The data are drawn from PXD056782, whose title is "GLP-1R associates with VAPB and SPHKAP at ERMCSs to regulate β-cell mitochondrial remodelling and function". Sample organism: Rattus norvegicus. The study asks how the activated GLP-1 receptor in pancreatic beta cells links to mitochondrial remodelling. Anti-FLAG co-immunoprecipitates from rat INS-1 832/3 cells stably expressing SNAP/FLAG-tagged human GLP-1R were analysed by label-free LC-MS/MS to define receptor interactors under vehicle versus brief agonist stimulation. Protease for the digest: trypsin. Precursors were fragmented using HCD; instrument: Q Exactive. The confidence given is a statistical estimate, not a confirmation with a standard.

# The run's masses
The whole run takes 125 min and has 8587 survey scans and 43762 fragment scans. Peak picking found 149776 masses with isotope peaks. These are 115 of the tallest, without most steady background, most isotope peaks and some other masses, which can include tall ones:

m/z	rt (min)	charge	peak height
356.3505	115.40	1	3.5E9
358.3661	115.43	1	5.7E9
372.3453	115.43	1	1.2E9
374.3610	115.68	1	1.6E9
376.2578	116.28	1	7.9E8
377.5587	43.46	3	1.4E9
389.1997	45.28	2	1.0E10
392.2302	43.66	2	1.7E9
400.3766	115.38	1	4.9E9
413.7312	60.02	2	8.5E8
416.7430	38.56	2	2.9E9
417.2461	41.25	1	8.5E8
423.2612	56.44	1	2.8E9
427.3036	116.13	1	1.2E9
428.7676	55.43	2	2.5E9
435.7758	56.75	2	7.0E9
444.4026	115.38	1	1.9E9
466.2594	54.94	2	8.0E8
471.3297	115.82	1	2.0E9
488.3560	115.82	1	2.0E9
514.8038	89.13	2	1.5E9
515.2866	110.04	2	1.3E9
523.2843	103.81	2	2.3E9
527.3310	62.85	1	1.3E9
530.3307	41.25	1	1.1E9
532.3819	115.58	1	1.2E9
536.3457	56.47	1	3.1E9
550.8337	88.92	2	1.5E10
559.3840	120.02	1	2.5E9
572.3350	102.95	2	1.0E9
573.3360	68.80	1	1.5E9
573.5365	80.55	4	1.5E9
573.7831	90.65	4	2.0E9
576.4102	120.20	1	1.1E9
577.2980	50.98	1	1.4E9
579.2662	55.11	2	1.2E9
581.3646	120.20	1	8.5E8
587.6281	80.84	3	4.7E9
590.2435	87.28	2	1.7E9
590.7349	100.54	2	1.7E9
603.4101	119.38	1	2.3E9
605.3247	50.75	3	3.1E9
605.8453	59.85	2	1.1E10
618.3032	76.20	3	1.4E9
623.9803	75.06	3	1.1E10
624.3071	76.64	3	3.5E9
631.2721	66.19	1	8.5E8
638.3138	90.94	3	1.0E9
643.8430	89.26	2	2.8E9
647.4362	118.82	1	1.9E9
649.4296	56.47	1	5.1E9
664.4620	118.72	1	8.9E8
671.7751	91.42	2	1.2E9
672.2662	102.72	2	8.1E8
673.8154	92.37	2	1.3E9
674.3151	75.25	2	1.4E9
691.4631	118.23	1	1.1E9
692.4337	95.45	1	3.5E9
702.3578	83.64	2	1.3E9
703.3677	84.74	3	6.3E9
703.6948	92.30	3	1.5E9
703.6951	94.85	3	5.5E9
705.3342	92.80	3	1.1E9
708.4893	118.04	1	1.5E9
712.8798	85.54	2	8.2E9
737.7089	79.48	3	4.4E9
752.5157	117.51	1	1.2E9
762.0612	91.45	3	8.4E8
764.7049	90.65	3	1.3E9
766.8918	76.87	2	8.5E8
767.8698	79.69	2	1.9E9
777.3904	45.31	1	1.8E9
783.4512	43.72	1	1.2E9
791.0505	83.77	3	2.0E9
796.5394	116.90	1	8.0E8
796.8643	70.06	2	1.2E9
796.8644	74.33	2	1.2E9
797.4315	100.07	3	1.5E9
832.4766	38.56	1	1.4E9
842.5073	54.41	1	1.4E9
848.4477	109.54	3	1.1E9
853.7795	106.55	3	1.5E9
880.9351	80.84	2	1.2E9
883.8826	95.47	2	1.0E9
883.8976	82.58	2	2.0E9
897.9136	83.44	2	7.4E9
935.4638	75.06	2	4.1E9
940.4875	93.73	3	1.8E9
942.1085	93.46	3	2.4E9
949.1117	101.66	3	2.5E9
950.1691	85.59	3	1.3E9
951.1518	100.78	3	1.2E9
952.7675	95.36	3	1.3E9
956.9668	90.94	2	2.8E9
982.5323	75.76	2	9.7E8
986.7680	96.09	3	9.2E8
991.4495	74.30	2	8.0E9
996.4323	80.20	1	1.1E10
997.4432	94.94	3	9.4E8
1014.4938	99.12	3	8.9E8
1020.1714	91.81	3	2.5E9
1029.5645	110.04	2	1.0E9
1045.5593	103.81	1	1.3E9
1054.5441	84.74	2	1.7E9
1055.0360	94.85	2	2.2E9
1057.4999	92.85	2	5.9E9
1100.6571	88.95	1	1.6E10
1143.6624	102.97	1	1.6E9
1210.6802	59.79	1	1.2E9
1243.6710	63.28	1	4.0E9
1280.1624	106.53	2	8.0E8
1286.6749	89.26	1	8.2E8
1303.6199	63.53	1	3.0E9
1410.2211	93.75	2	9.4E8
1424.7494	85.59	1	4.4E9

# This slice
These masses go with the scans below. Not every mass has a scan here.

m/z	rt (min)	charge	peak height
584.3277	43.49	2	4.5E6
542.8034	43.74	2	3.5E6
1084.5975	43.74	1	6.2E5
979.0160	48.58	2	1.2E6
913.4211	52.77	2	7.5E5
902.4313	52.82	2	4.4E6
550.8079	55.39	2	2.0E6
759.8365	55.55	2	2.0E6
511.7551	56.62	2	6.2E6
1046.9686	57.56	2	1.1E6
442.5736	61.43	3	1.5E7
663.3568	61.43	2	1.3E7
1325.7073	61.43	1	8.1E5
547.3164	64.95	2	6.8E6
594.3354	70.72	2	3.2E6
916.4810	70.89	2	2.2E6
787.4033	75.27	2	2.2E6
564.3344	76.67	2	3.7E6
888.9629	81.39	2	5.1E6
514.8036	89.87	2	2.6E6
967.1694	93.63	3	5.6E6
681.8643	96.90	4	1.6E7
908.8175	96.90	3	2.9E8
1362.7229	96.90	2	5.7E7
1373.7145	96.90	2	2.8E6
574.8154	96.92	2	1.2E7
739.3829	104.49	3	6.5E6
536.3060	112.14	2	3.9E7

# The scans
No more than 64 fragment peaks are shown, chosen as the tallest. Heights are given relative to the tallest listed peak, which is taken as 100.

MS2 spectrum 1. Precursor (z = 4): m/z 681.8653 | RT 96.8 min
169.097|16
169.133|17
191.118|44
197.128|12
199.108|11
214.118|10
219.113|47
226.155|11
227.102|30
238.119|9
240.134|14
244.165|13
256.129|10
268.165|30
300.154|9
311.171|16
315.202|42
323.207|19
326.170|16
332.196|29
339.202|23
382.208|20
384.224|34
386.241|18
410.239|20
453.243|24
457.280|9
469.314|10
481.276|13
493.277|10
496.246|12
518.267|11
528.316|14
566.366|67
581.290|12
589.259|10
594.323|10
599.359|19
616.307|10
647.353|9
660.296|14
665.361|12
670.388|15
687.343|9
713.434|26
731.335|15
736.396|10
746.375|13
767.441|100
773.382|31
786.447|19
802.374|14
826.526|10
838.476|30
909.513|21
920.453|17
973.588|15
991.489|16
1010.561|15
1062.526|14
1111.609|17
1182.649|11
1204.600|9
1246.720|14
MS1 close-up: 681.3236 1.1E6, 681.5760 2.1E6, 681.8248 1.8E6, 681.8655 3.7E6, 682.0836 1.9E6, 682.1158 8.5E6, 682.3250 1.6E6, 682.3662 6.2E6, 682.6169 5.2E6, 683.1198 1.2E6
Possible peptides:
* AFLADPSAFAAAAPVAAATTAAPAAAAAPAK (prob. 0.98)
Fragment assignments:
169.097 internal-AP
169.133 internal-PV-CO
191.118 a2
197.128 internal-PV
214.118 internal-AAA
219.113 b2
238.119 internal-PSA-H2O
240.134 internal-AAP
256.129 internal-PSA
268.165 internal-APV
300.154 internal-LAD
311.171 internal-AAAP
315.202 y3
332.196 b3
339.202 internal-AAPV
382.208 internal-PAAAA
384.224 y9^2+
386.241 y4
410.239 internal-PVAAA
453.243 internal-PAAAAA
457.280 y5
518.267 b5
528.316 y6
670.388 y8
767.441 y9
773.382 b8
838.476 y10
909.513 y11
920.453 b9
991.489 b10
1010.561 y12
1062.526 b11
1111.609 y13
1182.649 y14
1204.600 b13

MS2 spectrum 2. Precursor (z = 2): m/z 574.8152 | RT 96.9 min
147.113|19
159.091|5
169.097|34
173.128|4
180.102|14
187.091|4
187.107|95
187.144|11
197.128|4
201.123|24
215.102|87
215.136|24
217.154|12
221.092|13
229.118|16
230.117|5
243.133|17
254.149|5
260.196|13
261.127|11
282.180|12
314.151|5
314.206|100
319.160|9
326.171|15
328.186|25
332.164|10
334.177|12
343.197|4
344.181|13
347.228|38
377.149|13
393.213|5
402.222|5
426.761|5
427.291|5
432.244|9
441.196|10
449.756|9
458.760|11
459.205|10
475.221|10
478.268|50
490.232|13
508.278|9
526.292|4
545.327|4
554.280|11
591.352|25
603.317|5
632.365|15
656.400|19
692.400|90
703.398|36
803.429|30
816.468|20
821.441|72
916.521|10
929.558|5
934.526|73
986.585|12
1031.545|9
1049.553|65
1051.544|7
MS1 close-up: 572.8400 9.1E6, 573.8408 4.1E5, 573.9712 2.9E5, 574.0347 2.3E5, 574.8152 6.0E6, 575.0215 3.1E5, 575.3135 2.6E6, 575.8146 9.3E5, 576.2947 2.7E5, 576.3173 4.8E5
Possible peptides:
* VDLETLMSLK (prob. 0.99)
Fragment assignments:
147.113 y1
173.128 internal-SL-CO
187.107 a2
187.144 internal-TL-CO
197.128 internal-TL-H2O
201.123 internal-SL
215.102 b2
215.136 internal-TL
229.118 internal-DL
243.133 internal-LE
260.196 y2
314.151 internal-LMS-H2O
326.171 internal-LET-H2O
328.186 b3
332.164 internal-LMS
344.181 internal-LET
347.228 y3
402.222 y7-H2O^2+
458.760 y8-H2O^2+
459.205 internal-DLET
475.221 internal-ETLM
478.268 y4
591.352 y5
692.400 y6
803.429 y7-H2O
821.441 y7
916.521 y8-H2O
934.526 y8
1031.545 y9-H2O
1049.553 y9

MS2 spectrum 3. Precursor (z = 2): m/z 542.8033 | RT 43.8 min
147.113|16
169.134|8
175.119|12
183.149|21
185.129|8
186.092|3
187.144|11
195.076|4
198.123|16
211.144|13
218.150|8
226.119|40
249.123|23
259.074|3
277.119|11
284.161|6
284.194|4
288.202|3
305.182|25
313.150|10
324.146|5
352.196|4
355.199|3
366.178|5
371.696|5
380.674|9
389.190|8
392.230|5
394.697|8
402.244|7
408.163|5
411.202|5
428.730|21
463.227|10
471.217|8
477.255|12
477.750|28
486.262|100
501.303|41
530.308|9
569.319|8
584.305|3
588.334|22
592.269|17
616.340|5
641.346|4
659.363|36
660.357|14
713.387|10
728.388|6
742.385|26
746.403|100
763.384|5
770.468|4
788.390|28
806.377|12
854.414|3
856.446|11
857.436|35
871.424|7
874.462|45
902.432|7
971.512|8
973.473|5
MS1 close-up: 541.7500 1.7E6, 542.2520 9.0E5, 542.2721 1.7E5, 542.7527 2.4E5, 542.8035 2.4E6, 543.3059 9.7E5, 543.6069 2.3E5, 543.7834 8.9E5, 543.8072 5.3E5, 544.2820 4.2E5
Possible peptides:
* LPQSASPVSAK (prob. 0.99)
Fragment assignments:
147.113 y1
183.149 a2
198.123 internal-PQ-CO
211.144 b2
218.150 y2
226.119 internal-PQ
284.161 internal-SPV
305.182 y3
313.150 internal-PQS
355.199 internal-ASPV
428.730 y9-H2O^2+
471.217 internal-PQSAS
477.255 y10-H2O^2+
477.750 y10-NH3^2+
486.262 y10^2+
501.303 y5
584.305 b6
588.334 y6
728.388 y8-H2O
746.403 y8
856.446 y9-H2O
857.436 y9-NH3
874.462 y9
971.512 y10

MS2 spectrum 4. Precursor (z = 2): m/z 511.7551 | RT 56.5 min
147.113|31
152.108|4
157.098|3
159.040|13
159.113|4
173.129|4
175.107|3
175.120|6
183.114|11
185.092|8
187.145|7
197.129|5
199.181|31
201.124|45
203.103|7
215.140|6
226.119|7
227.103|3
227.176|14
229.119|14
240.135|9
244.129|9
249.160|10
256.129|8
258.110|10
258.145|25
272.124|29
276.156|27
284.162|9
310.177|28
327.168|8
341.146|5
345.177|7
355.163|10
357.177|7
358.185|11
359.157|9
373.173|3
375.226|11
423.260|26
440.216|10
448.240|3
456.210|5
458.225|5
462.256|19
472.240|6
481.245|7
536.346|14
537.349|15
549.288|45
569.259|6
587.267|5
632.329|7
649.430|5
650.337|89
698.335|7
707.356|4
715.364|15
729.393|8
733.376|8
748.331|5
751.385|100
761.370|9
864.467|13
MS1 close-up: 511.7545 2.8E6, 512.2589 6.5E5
Possible peptides:
* [Carbamyl]-DLTTSSVEK (prob. 0.90)
Fragment assignments:
147.113 y1
159.040 b1
175.107 internal-TT-CO
185.092 internal-TT-H2O
187.145 internal-LT-CO
197.129 internal-LT-H2O
201.124 internal-VE-CO
203.103 internal-TT
215.140 internal-LT
229.119 internal-VE
244.129 a2
258.145 y2-H2O
272.124 b2
276.156 y2
345.177 a3
355.163 b3-H2O
373.173 b3
375.226 y3
456.210 b4-H2O
462.256 y4
549.288 y5
632.329 y6-H2O
650.337 y6
733.376 y7-H2O
751.385 y7
864.467 y8

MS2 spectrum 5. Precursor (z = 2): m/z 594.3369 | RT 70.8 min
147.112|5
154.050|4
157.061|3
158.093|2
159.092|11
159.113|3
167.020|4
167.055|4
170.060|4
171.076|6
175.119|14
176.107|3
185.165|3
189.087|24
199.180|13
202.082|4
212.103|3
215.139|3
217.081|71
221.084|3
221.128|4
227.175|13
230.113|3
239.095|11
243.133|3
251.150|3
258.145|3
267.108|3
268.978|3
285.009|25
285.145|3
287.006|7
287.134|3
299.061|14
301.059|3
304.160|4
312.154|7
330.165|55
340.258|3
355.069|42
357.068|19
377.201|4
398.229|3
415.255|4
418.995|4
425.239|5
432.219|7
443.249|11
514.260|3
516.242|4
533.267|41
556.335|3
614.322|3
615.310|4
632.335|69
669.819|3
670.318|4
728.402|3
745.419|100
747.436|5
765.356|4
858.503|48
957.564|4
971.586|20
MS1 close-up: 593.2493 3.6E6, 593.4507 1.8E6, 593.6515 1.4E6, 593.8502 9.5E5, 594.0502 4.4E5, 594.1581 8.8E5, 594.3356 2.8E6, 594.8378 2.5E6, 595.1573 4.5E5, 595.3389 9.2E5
Possible peptides:
* SELLLVTQER (prob. 0.99)
Fragment assignments:
158.093 y1-NH3
175.119 y1
189.087 a2
199.180 internal-LL-CO
212.103 internal-TQ-H2O
215.139 internal-EL-CO
217.081 b2
227.175 internal-LL
230.113 internal-TQ
243.133 internal-EL
287.134 y2-NH3
304.160 y2
312.154 b3-H2O
330.165 b3
340.258 internal-LLL
415.255 a4
425.239 b4-H2O
432.219 y3
443.249 b4
516.242 y4-NH3
533.267 y4
556.335 b5
614.322 y5-H2O
615.310 y5-NH3
632.335 y5
745.419 y6
858.503 y7
971.586 y8

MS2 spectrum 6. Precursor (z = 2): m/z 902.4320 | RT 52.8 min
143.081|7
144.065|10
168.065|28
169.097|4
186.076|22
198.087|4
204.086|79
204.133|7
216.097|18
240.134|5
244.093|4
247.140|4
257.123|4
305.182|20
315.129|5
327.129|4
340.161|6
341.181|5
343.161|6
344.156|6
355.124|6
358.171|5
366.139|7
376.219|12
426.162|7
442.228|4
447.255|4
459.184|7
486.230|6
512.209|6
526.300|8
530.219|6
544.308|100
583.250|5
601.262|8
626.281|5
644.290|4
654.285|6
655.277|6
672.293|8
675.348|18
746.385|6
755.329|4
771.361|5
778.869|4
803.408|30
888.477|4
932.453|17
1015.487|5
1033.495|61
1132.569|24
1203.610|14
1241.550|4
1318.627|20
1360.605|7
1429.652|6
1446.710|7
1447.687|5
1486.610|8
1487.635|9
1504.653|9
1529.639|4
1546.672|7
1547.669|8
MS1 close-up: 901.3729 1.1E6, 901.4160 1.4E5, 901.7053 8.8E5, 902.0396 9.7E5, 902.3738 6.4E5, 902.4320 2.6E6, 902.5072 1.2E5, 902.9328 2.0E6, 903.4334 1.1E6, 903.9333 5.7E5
Possible peptides:
* AASQQDAVTEGAMPAATGK (prob. 0.99)
Fragment assignments:
143.081 b2
169.097 internal-PA
198.087 internal-SQ-H2O
204.133 y2
216.097 internal-SQ
240.134 internal-PAA
244.093 internal-QD
257.123 internal-QQ
305.182 y3
315.129 internal-QDA
340.161 b4-H2O
341.181 internal-PAAT
344.156 internal-SQQ
358.171 b4
376.219 y4
447.255 y5
459.184 internal-SQQD
486.230 b5
526.300 y6-H2O
544.308 y6
583.250 b6-H2O
601.262 b6
654.285 b7-H2O
672.293 b7
675.348 y7
746.385 y8
771.361 b8
778.869 y16-H2O^2+
803.408 y9
932.453 y10
1015.487 y11-H2O
1033.495 y11
1132.569 y12
1203.610 y13
1318.627 y14
1429.652 y15-NH3

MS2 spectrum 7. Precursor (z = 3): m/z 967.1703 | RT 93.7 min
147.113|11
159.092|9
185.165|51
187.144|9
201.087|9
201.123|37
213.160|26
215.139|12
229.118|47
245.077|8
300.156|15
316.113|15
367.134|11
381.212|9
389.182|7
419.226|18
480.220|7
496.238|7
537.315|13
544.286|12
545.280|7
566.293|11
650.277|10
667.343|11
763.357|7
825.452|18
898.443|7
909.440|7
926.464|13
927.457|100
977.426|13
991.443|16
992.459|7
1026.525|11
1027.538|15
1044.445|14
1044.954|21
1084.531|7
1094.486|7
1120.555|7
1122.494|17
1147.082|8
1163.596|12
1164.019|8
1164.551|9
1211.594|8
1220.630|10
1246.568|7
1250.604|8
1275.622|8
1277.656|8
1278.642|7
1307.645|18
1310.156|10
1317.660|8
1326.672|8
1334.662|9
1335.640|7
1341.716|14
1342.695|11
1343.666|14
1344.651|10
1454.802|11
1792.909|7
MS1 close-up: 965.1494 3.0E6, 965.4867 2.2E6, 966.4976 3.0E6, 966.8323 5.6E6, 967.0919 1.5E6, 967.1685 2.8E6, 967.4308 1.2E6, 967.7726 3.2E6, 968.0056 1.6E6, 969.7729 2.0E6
Possible peptides: none found

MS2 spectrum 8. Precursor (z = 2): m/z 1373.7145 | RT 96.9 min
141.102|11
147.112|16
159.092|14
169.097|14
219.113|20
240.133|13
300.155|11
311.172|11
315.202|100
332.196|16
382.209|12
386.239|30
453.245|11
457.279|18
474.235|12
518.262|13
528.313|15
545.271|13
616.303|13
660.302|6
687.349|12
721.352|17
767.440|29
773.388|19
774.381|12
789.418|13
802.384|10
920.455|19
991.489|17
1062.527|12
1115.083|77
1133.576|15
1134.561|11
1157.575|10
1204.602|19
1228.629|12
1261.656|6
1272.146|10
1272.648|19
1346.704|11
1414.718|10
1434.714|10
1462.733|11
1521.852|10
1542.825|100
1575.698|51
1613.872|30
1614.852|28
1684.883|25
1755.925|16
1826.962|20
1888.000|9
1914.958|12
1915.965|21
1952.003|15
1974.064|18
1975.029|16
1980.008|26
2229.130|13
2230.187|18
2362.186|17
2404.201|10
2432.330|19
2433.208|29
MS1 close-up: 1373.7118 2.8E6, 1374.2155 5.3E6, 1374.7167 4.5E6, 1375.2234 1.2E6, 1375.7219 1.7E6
Possible peptides: no confident match

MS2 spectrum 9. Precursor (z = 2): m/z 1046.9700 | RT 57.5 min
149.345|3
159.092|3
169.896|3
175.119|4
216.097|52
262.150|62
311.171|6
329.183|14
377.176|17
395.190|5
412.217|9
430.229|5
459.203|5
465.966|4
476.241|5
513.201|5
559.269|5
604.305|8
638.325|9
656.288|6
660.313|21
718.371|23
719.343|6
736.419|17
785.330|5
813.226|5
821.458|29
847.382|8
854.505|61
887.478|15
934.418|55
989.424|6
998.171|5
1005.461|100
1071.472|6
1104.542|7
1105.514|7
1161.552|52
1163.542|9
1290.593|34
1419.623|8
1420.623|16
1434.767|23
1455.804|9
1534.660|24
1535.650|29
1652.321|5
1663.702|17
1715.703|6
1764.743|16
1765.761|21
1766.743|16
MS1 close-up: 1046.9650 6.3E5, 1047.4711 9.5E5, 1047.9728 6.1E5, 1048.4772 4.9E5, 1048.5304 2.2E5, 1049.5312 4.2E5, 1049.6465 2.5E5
Possible peptides:
* TNLTEDEEGVASENQVDSR (prob. 0.99)
Fragment assignments:
175.119 y1
216.097 b2
262.150 y2
311.171 b3-H2O
329.183 b3
377.176 y3
412.217 b4-H2O
430.229 b4
476.241 y4
559.269 b5
604.305 y5
656.288 b6-H2O
785.330 b7-H2O
847.382 y7
934.418 y8
989.424 b9
1005.461 y9
1104.542 y10
1161.552 y11
1290.593 y12
1419.623 y13
1534.660 y14
1535.650 y14 13C
1663.702 y15
1764.743 y16
1765.761 y16 13C

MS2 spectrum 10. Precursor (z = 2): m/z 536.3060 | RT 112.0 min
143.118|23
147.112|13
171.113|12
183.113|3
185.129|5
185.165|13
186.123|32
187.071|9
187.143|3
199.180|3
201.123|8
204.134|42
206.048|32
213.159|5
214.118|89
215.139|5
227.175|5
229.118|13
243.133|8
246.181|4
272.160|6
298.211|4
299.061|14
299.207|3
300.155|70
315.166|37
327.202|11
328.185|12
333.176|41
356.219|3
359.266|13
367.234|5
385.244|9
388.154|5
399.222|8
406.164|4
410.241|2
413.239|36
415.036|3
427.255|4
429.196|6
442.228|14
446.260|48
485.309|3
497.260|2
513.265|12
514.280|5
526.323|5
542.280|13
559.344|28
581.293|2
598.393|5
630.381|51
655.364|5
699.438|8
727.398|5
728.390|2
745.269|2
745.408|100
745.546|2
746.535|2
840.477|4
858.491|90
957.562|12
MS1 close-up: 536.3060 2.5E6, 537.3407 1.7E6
Possible peptides:
* [Carbamyl]-AVLDALLEGK (prob. 0.90)
Fragment assignments:
147.112 y1
185.129 internal-AL
185.165 internal-VL-CO
186.123 a2
187.071 internal-DA
199.180 internal-LL-CO
201.123 internal-LD-CO
204.134 y2
213.159 internal-VL
214.118 b2
215.139 internal-LE-CO
227.175 internal-LL
229.118 internal-LD
243.133 internal-LE
298.211 internal-ALL
299.207 a3
300.155 internal-LDA
315.166 y3-H2O
327.202 b3
328.185 internal-VLD
333.176 y3
356.219 internal-LLE
399.222 internal-VLDA
413.239 internal-LDAL
427.255 internal-ALLE
442.228 b4
446.260 y4
513.265 b5
559.344 y5
630.381 y6
727.398 y7-H2O
745.408 y7
840.477 y8-H2O
858.491 y8
957.562 y9

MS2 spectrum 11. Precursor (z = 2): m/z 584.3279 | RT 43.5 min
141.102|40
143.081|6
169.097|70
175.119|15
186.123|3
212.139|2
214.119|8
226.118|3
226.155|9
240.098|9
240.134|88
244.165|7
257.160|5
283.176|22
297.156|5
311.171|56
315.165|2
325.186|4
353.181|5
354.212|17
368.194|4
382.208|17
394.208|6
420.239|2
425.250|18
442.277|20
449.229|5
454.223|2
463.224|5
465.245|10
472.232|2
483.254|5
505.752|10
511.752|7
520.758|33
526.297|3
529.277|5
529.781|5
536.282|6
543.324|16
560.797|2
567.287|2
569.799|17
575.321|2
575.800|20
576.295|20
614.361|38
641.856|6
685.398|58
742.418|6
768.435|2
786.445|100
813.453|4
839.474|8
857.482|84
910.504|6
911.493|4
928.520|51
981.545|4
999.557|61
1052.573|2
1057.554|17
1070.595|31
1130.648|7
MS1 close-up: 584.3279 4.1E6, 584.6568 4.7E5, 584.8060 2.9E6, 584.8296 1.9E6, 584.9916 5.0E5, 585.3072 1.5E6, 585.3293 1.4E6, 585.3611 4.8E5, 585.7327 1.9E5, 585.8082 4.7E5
Possible peptides:
* PAAAATAATPAVR (prob. 0.99)
Fragment assignments:
141.102 a2
143.081 internal-AA
169.097 b2
175.119 y1
212.139 a3
214.119 internal-AAA
240.134 b3
257.160 y2-NH3
283.176 a4
311.171 b4
315.165 internal-AAAT
354.212 a5
382.208 b5
420.239 y9-H2O^2+
425.250 y4-NH3
442.277 y4
465.245 b6-H2O
483.254 b6
526.297 y5-NH3
536.282 b7-H2O
543.324 y5
575.321 parent-H2O^2+
614.361 y6
685.398 y7
768.435 y8-H2O
786.445 y8
839.474 y9-H2O
857.482 y9
910.504 y10-H2O
911.493 y10-NH3
928.520 y10
981.545 y11-H2O
999.557 y11
1070.595 y12

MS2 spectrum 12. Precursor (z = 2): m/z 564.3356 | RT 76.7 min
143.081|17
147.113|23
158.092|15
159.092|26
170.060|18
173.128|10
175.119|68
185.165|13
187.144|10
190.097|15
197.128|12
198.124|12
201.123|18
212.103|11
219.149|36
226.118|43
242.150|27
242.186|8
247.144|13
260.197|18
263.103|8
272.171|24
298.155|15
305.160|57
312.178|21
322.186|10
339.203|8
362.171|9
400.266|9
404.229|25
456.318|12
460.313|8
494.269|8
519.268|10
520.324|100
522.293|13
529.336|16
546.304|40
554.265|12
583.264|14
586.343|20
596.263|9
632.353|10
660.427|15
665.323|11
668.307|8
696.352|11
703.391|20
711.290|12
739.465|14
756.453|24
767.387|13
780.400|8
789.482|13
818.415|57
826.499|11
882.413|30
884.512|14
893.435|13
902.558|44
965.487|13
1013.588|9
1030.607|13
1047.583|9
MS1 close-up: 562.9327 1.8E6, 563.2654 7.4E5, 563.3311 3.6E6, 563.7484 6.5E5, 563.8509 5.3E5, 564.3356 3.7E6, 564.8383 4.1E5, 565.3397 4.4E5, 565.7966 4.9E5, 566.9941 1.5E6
Possible peptides:
* PQLESLSIIK (prob. 0.99)
Fragment assignments:
147.113 y1
198.124 a2
226.118 b2
242.186 y2-H2O
260.197 y2
339.203 b3
460.313 y4
660.427 y6
789.482 y7
902.558 y8
1013.588 y9-NH3
1030.607 y9

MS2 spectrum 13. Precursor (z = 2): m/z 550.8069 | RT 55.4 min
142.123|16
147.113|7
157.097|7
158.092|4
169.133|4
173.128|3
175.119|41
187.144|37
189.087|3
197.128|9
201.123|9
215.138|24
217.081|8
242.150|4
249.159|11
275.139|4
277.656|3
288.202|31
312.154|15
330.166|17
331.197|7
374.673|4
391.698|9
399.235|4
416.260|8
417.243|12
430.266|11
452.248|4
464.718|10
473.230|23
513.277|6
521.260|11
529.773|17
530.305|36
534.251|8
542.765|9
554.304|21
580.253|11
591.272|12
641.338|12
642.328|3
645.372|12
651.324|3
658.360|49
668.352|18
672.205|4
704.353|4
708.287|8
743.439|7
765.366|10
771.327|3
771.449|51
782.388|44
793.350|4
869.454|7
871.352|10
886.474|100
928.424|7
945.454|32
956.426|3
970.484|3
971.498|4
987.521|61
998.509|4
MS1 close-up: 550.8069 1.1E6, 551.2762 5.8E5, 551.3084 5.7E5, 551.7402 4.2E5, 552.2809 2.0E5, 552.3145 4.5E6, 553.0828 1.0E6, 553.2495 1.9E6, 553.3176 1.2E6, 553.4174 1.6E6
Possible peptides:
* ITDLQNQLR (prob. 0.99)
Fragment assignments:
158.092 y1-NH3
175.119 y1
187.144 a2
189.087 internal-TD-CO
197.128 b2-H2O
215.138 b2
217.081 internal-TD
242.150 internal-LQ
288.202 y2
312.154 b3-H2O
330.166 b3
399.235 y3-NH3
416.260 y3
513.277 y4-NH3
530.305 y4
641.338 y5-NH3
658.360 y5
771.449 y6
869.454 y7-NH3
886.474 y7
970.484 y8-NH3
987.521 y8

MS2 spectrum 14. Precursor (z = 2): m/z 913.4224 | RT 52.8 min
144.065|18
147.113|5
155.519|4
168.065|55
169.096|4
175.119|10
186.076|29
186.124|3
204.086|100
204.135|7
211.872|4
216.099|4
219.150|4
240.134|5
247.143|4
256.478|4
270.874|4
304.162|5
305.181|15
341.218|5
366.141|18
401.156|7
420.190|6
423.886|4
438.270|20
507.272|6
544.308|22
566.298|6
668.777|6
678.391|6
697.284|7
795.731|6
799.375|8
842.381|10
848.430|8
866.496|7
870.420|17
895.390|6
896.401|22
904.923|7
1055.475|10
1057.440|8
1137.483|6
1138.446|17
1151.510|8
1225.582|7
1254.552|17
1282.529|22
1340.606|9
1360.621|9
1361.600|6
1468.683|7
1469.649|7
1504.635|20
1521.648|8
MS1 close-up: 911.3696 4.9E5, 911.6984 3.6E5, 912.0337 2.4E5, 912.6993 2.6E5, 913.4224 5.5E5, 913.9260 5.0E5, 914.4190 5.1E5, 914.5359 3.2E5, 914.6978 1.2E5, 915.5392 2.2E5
Compared with scan 6, the neutral mass is about 21.98 Da heavier. The peaks in common include scan 6's y2, y3 and y6. Moved by the same mass: that scan's y11 to 1055.475, y13 to 1225.582, y14 to 1340.606.
Possible peptides:
* AASQQDAVTEGAMPAATGK + a sodium ion in place of a proton (+21.982 Da) (site open) (prob. 0.90)
Fragment assignments:
147.113 y1
186.124 y2-H2O
204.135 y2
240.134 internal-PAA
305.181 y3
544.308 y6
842.381 y17^2+
1055.475 y11
1225.582 y13
1282.529 b13
1340.606 y14
1468.683 y15
1504.635 b16-NH3
1521.648 b16

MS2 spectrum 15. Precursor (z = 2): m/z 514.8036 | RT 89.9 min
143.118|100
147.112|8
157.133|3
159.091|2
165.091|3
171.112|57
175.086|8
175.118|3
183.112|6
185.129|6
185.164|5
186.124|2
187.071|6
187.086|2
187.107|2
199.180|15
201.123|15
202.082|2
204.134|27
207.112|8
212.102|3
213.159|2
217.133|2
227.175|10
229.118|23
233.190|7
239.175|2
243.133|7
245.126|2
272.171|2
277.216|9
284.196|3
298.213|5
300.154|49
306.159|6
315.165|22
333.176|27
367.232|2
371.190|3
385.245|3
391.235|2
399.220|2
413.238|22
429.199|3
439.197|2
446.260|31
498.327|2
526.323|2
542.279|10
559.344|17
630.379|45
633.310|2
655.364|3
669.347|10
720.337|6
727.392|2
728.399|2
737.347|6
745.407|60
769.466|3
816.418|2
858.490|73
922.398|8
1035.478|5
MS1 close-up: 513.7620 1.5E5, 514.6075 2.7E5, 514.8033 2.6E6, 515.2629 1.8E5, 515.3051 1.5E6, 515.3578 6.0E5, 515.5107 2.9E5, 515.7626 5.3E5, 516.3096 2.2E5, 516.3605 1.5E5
Relative to scan 10, the neutral mass is about 43.00 Da lighter. Recurring here: that scan's y1, y2, y3, y4, y5, y6, y7 and y8. Shifted by that mass: that scan's b2 to 171.112, b3 to 284.196, b4 to 399.220.
Possible peptides:
* AVLDALLEGK (prob. 0.99)
Fragment assignments:
143.118 a2
147.112 y1
157.133 internal-AL-CO
171.112 b2
185.129 internal-AL
185.164 internal-VL-CO
186.124 y2-H2O
187.071 internal-DA
187.107 y2-NH3
201.123 internal-LD-CO
204.134 y2
213.159 internal-VL
229.118 internal-LD
243.133 internal-LE
284.196 b3
298.213 internal-ALL
300.154 internal-LDA
315.165 y3-H2O
333.176 y3
399.220 b4
413.238 internal-LDAL
446.260 y4
559.344 y5
630.379 y6
727.392 y7-H2O
745.407 y7
858.490 y8
Probable second peptide in the scan: LIFPNPFGHLSDSFSHSR, 4+, precursor 515.26. Ions: y1 175.118, b2 227.175, y5 633.310, y6 720.337, y8 922.398, y9 1035.478

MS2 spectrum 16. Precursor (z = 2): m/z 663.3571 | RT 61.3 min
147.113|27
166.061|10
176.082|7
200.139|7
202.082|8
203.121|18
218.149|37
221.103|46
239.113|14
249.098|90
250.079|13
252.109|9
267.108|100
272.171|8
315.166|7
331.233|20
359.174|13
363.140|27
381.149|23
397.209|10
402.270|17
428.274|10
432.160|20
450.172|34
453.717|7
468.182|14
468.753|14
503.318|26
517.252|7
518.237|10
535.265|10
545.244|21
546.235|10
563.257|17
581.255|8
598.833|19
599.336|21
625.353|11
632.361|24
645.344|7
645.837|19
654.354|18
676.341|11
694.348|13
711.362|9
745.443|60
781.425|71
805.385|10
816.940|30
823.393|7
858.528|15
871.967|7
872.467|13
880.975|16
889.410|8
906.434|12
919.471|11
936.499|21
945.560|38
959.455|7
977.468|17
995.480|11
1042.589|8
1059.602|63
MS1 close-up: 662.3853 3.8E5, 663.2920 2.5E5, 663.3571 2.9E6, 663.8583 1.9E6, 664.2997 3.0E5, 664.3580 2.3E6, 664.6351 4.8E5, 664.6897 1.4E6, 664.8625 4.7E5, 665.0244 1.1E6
Possible peptides:
* EHNSILETALAK (prob. 0.99)
Fragment assignments:
147.113 y1
200.139 y2-H2O
202.082 internal-NS
218.149 y2
239.113 a2
249.098 b2-H2O
252.109 internal-HN
267.108 b2
315.166 internal-NSI
331.233 y3
363.140 b3-H2O
381.149 b3
402.270 y4
450.172 b4-H2O
453.717 b8-H2O^2+
468.182 b4
503.318 y5
563.257 b5-H2O
598.833 y11^2+
599.336 y11^2+ 13C
632.361 y6
654.354 parent-H2O^2+
676.341 b6-H2O
694.348 b6
745.443 y7
805.385 b7-H2O
823.393 b7
858.528 y8
906.434 b8-H2O
945.560 y9
977.468 b9-H2O
995.480 b9
1059.602 y10

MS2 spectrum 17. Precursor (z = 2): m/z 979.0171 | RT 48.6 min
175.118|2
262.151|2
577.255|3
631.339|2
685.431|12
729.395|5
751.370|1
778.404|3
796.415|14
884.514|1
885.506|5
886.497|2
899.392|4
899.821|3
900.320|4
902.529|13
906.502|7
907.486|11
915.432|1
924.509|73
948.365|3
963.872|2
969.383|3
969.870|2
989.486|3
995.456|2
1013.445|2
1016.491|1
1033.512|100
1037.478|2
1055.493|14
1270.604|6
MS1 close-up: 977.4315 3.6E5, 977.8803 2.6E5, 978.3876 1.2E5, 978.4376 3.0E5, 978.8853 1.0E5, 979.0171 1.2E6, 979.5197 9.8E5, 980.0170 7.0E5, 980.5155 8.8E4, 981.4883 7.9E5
Possible peptides: not identified

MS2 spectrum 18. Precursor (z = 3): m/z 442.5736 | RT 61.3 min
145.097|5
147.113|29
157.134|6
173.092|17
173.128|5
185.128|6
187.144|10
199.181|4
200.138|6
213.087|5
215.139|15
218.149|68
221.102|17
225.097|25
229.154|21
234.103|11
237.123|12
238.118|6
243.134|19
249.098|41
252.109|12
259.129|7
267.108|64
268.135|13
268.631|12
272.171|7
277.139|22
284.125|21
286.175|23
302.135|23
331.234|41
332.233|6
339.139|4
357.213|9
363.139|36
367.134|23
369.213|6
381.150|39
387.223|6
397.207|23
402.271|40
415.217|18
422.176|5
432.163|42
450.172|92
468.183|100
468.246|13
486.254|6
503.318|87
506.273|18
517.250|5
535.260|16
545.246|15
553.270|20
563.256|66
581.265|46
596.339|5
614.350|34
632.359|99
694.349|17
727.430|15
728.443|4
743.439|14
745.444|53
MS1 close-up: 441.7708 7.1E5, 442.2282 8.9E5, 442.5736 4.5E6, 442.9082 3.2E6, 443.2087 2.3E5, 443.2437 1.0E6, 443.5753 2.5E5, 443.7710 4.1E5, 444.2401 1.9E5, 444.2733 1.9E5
The same neutral mass as scan 16, in a different charge state and at about the same time. The peaks in common include that scan's b6, y1, y2, y3, y4, y5, y6 and y7.
Possible peptides:
* EHNSILETALAK (prob. 0.99)
Fragment assignments:
145.097 internal-TA-CO
147.113 y1
157.134 internal-AL-CO
173.092 internal-TA
185.128 internal-AL
200.138 y2-H2O
215.139 internal-LE-CO
218.149 y2
243.134 internal-LE
249.098 b2-H2O
252.109 internal-HN
267.108 b2
284.125 internal-ETA-H2O
286.175 internal-TAL
302.135 internal-ETA
331.234 y3
339.139 internal-HNS
357.213 internal-TALA
363.139 b3-H2O
381.150 b3
402.271 y4
415.217 internal-LETA
450.172 b4-H2O
468.183 b4
503.318 y5
553.270 a5
563.256 b5-H2O
581.265 b5
614.350 y6-H2O
632.359 y6
694.349 b6
727.430 y7-H2O
745.444 y7

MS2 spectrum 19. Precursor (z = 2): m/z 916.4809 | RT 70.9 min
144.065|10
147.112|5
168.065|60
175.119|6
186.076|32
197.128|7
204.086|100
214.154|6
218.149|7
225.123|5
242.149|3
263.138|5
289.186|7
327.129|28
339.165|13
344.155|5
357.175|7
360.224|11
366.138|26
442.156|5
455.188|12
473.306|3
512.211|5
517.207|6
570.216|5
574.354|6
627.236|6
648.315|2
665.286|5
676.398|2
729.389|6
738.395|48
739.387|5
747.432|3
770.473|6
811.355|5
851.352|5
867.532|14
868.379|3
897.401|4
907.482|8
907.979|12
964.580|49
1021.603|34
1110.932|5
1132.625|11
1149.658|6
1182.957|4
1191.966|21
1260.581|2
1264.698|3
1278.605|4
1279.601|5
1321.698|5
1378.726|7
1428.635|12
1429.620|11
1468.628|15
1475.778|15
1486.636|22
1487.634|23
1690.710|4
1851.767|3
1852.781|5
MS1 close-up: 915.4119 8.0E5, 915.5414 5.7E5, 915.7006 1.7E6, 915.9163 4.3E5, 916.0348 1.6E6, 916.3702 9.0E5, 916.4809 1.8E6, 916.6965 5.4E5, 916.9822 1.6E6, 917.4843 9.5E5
Possible peptides:
* QLDPGGDQGPPPVTLAAAK (prob. 0.99)
Fragment assignments:
147.112 y1
214.154 a2
218.149 y2
225.123 b2-NH3
242.149 b2
289.186 y3
327.129 internal-DPGG
339.165 b3-H2O
357.175 b3
360.224 y4
455.188 internal-PGGDQ
473.306 y5
512.211 internal-PGGDQG
574.354 y6
665.286 b7-H2O
729.389 y16-H2O^2+
738.395 y16^2+
770.473 y8
811.355 b8
851.352 b9-NH3
867.532 y9
868.379 b9
907.482 parent-H2O^2+
907.979 parent-H2O^2+ 13C
964.580 y10
1021.603 y11
1132.625 y12-NH3
1149.658 y12
1264.698 y13
1321.698 y14
1378.726 y15
1475.778 y16

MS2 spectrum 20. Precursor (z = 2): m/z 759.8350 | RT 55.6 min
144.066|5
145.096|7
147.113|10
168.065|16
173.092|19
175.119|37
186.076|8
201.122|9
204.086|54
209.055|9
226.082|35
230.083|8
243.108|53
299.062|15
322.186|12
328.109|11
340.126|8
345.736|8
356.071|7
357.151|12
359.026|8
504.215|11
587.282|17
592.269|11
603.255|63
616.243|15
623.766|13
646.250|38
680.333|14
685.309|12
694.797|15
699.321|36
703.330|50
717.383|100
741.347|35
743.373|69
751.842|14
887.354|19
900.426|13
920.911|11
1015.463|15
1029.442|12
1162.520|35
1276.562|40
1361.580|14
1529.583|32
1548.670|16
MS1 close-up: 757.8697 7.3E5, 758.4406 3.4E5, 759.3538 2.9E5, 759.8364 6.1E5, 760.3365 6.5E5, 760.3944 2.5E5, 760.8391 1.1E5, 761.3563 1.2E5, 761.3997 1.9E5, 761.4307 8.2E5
Possible peptides: none found

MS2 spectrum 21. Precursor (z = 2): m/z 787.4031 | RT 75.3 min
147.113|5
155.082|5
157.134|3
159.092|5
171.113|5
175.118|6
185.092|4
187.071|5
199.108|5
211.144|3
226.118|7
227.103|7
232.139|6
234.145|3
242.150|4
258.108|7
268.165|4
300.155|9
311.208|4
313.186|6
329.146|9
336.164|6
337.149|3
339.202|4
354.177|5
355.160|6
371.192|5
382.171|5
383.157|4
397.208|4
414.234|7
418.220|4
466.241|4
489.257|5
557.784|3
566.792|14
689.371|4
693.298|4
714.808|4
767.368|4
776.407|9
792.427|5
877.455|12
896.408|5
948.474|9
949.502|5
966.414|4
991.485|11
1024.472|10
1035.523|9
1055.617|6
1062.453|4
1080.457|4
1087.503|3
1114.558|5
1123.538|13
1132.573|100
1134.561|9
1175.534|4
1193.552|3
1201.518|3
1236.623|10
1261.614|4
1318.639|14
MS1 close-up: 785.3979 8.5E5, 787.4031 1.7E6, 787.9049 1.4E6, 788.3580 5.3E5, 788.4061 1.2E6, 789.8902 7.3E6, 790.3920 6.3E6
Possible peptides:
* AALGEPSATSSLAWGR (prob. 0.99)
Fragment assignments:
159.092 W immonium
171.113 internal-LG
175.118 y1
185.092 internal-PS
187.071 internal-GE
199.108 internal-EP-CO
227.103 internal-EP
232.139 y2
242.150 internal-ALG
300.155 internal-LGE
313.186 b4
371.192 internal-ALGE
397.208 internal-LGEP
418.220 y3
466.241 y9-NH3^2+
489.257 y4
557.784 y11-H2O^2+
566.792 y11^2+
689.371 y6
776.407 y7
877.455 y8
948.474 y9
1035.523 y10
1114.558 y11-H2O
1132.573 y11
1261.614 y12
1318.639 y13

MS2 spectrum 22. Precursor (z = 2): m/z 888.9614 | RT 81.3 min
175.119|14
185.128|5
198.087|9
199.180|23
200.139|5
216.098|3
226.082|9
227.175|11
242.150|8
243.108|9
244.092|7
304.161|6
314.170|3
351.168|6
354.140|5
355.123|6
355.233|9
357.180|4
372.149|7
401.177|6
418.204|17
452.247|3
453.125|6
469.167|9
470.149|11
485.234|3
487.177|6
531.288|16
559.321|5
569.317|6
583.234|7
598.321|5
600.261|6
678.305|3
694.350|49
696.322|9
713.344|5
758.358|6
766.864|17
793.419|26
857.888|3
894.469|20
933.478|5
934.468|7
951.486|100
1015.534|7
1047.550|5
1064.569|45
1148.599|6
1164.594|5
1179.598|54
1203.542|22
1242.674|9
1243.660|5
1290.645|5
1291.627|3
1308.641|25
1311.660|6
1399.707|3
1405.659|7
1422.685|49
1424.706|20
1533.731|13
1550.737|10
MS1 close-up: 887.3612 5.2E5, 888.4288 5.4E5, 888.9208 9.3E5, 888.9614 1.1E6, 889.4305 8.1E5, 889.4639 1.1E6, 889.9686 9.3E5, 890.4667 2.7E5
Possible peptides:
* LLQNEDLGTVYLNER (prob. 0.99)
Fragment assignments:
175.119 y1
199.180 a2
216.098 internal-NE-CO
226.082 internal-NE-H2O
227.175 b2
242.150 internal-LQ
243.108 internal-QN
244.092 internal-NE
304.161 y2
354.140 internal-QNE-H2O
355.233 b3
372.149 internal-QNE
401.177 y3-NH3
418.204 y3
452.247 b4-NH3
485.234 internal-LQNE
487.177 internal-QNED
531.288 y4
598.321 b5
694.350 y5
696.322 b6-NH3
713.344 b6
766.864 y13-H2O^2+
793.419 y6
894.469 y7
933.478 y8-H2O
934.468 y8-NH3
951.486 y8
1047.550 y9-NH3
1064.569 y9
1179.598 y10
1308.641 y11
1405.659 y12-NH3
1422.685 y12
1550.737 y13

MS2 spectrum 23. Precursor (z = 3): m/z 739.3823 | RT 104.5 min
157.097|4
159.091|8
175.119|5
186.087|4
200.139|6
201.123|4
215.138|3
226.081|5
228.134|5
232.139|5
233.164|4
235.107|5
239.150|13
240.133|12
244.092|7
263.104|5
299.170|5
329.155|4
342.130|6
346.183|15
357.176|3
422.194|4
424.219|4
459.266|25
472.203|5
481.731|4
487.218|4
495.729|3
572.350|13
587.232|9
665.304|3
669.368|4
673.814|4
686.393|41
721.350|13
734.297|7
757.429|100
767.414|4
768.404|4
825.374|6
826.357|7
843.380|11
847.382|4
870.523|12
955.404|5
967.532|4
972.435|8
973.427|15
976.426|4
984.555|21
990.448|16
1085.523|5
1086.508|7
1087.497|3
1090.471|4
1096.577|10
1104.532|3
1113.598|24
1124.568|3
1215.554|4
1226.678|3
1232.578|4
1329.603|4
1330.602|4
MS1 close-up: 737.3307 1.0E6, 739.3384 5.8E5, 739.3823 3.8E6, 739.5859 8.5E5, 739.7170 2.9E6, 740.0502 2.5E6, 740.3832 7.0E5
Possible peptides:
* QKPSSAEDFIENIANLINGR (prob. 0.99)
Fragment assignments:
175.119 y1
186.087 internal-AN
200.139 internal-NI-CO
226.081 internal-EN-H2O
228.134 internal-NI
232.139 y2
235.107 internal-DF-CO
239.150 b2-H2O
240.133 b2-NH3
244.092 internal-EN
263.104 internal-DF
299.170 internal-NIA
329.155 y3-NH3
346.183 y3
357.176 internal-IEN
422.194 b8^2+
424.219 b4-NH3
459.266 y4
472.203 internal-PSSAE
487.218 b9-NH3^2+
495.729 b9^2+
572.350 y5
587.232 internal-PSSAED
665.304 b12-NH3^2+
669.368 y6-NH3
673.814 b12^2+
686.393 y6
721.350 b13-H2O^2+
757.429 y7
825.374 b8-H2O
826.357 b8-NH3
843.380 b8
967.532 y9-NH3
972.435 b9-H2O
973.427 b9-NH3
984.555 y9
990.448 b9
1085.523 b10-H2O
1086.508 b10-NH3
1096.577 y10-NH3
1113.598 y10
1215.554 b11-NH3
1226.678 y11
1232.578 b11
1329.603 b12-NH3
1330.602 b12-NH3 13C

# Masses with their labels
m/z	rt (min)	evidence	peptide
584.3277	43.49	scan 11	PAAAATAATPAVR
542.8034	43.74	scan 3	LPQSASPVSAK
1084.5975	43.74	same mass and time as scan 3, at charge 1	LPQSASPVSAK
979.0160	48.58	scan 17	unlabelled
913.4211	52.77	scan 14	AASQQDAVTEGAMPAATGK with a sodium ion in place of a proton (+21.982 Da); the site is not settled
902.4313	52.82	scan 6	AASQQDAVTEGAMPAATGK
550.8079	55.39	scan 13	ITDLQNQLR
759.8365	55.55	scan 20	unlabelled
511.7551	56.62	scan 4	[Carbamyl]-DLTTSSVEK
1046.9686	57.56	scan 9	TNLTEDEEGVASENQVDSR
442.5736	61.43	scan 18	EHNSILETALAK
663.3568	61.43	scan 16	EHNSILETALAK
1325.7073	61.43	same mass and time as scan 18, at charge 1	EHNSILETALAK
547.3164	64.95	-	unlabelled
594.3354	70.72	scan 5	SELLLVTQER
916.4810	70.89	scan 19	QLDPGGDQGPPPVTLAAAK
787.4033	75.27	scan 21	AALGEPSATSSLAWGR
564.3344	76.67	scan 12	PQLESLSIIK
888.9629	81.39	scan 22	LLQNEDLGTVYLNER
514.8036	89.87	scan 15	AVLDALLEGK
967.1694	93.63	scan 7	unlabelled
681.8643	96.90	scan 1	AFLADPSAFAAAAPVAAATTAAPAAAAAPAK
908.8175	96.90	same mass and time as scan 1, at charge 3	AFLADPSAFAAAAPVAAATTAAPAAAAAPAK
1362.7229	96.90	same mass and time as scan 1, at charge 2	AFLADPSAFAAAAPVAAATTAAPAAAAAPAK
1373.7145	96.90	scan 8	unlabelled
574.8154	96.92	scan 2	VDLETLMSLK
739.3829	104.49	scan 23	QKPSSAEDFIENIANLINGR
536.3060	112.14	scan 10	[Carbamyl]-AVLDALLEGK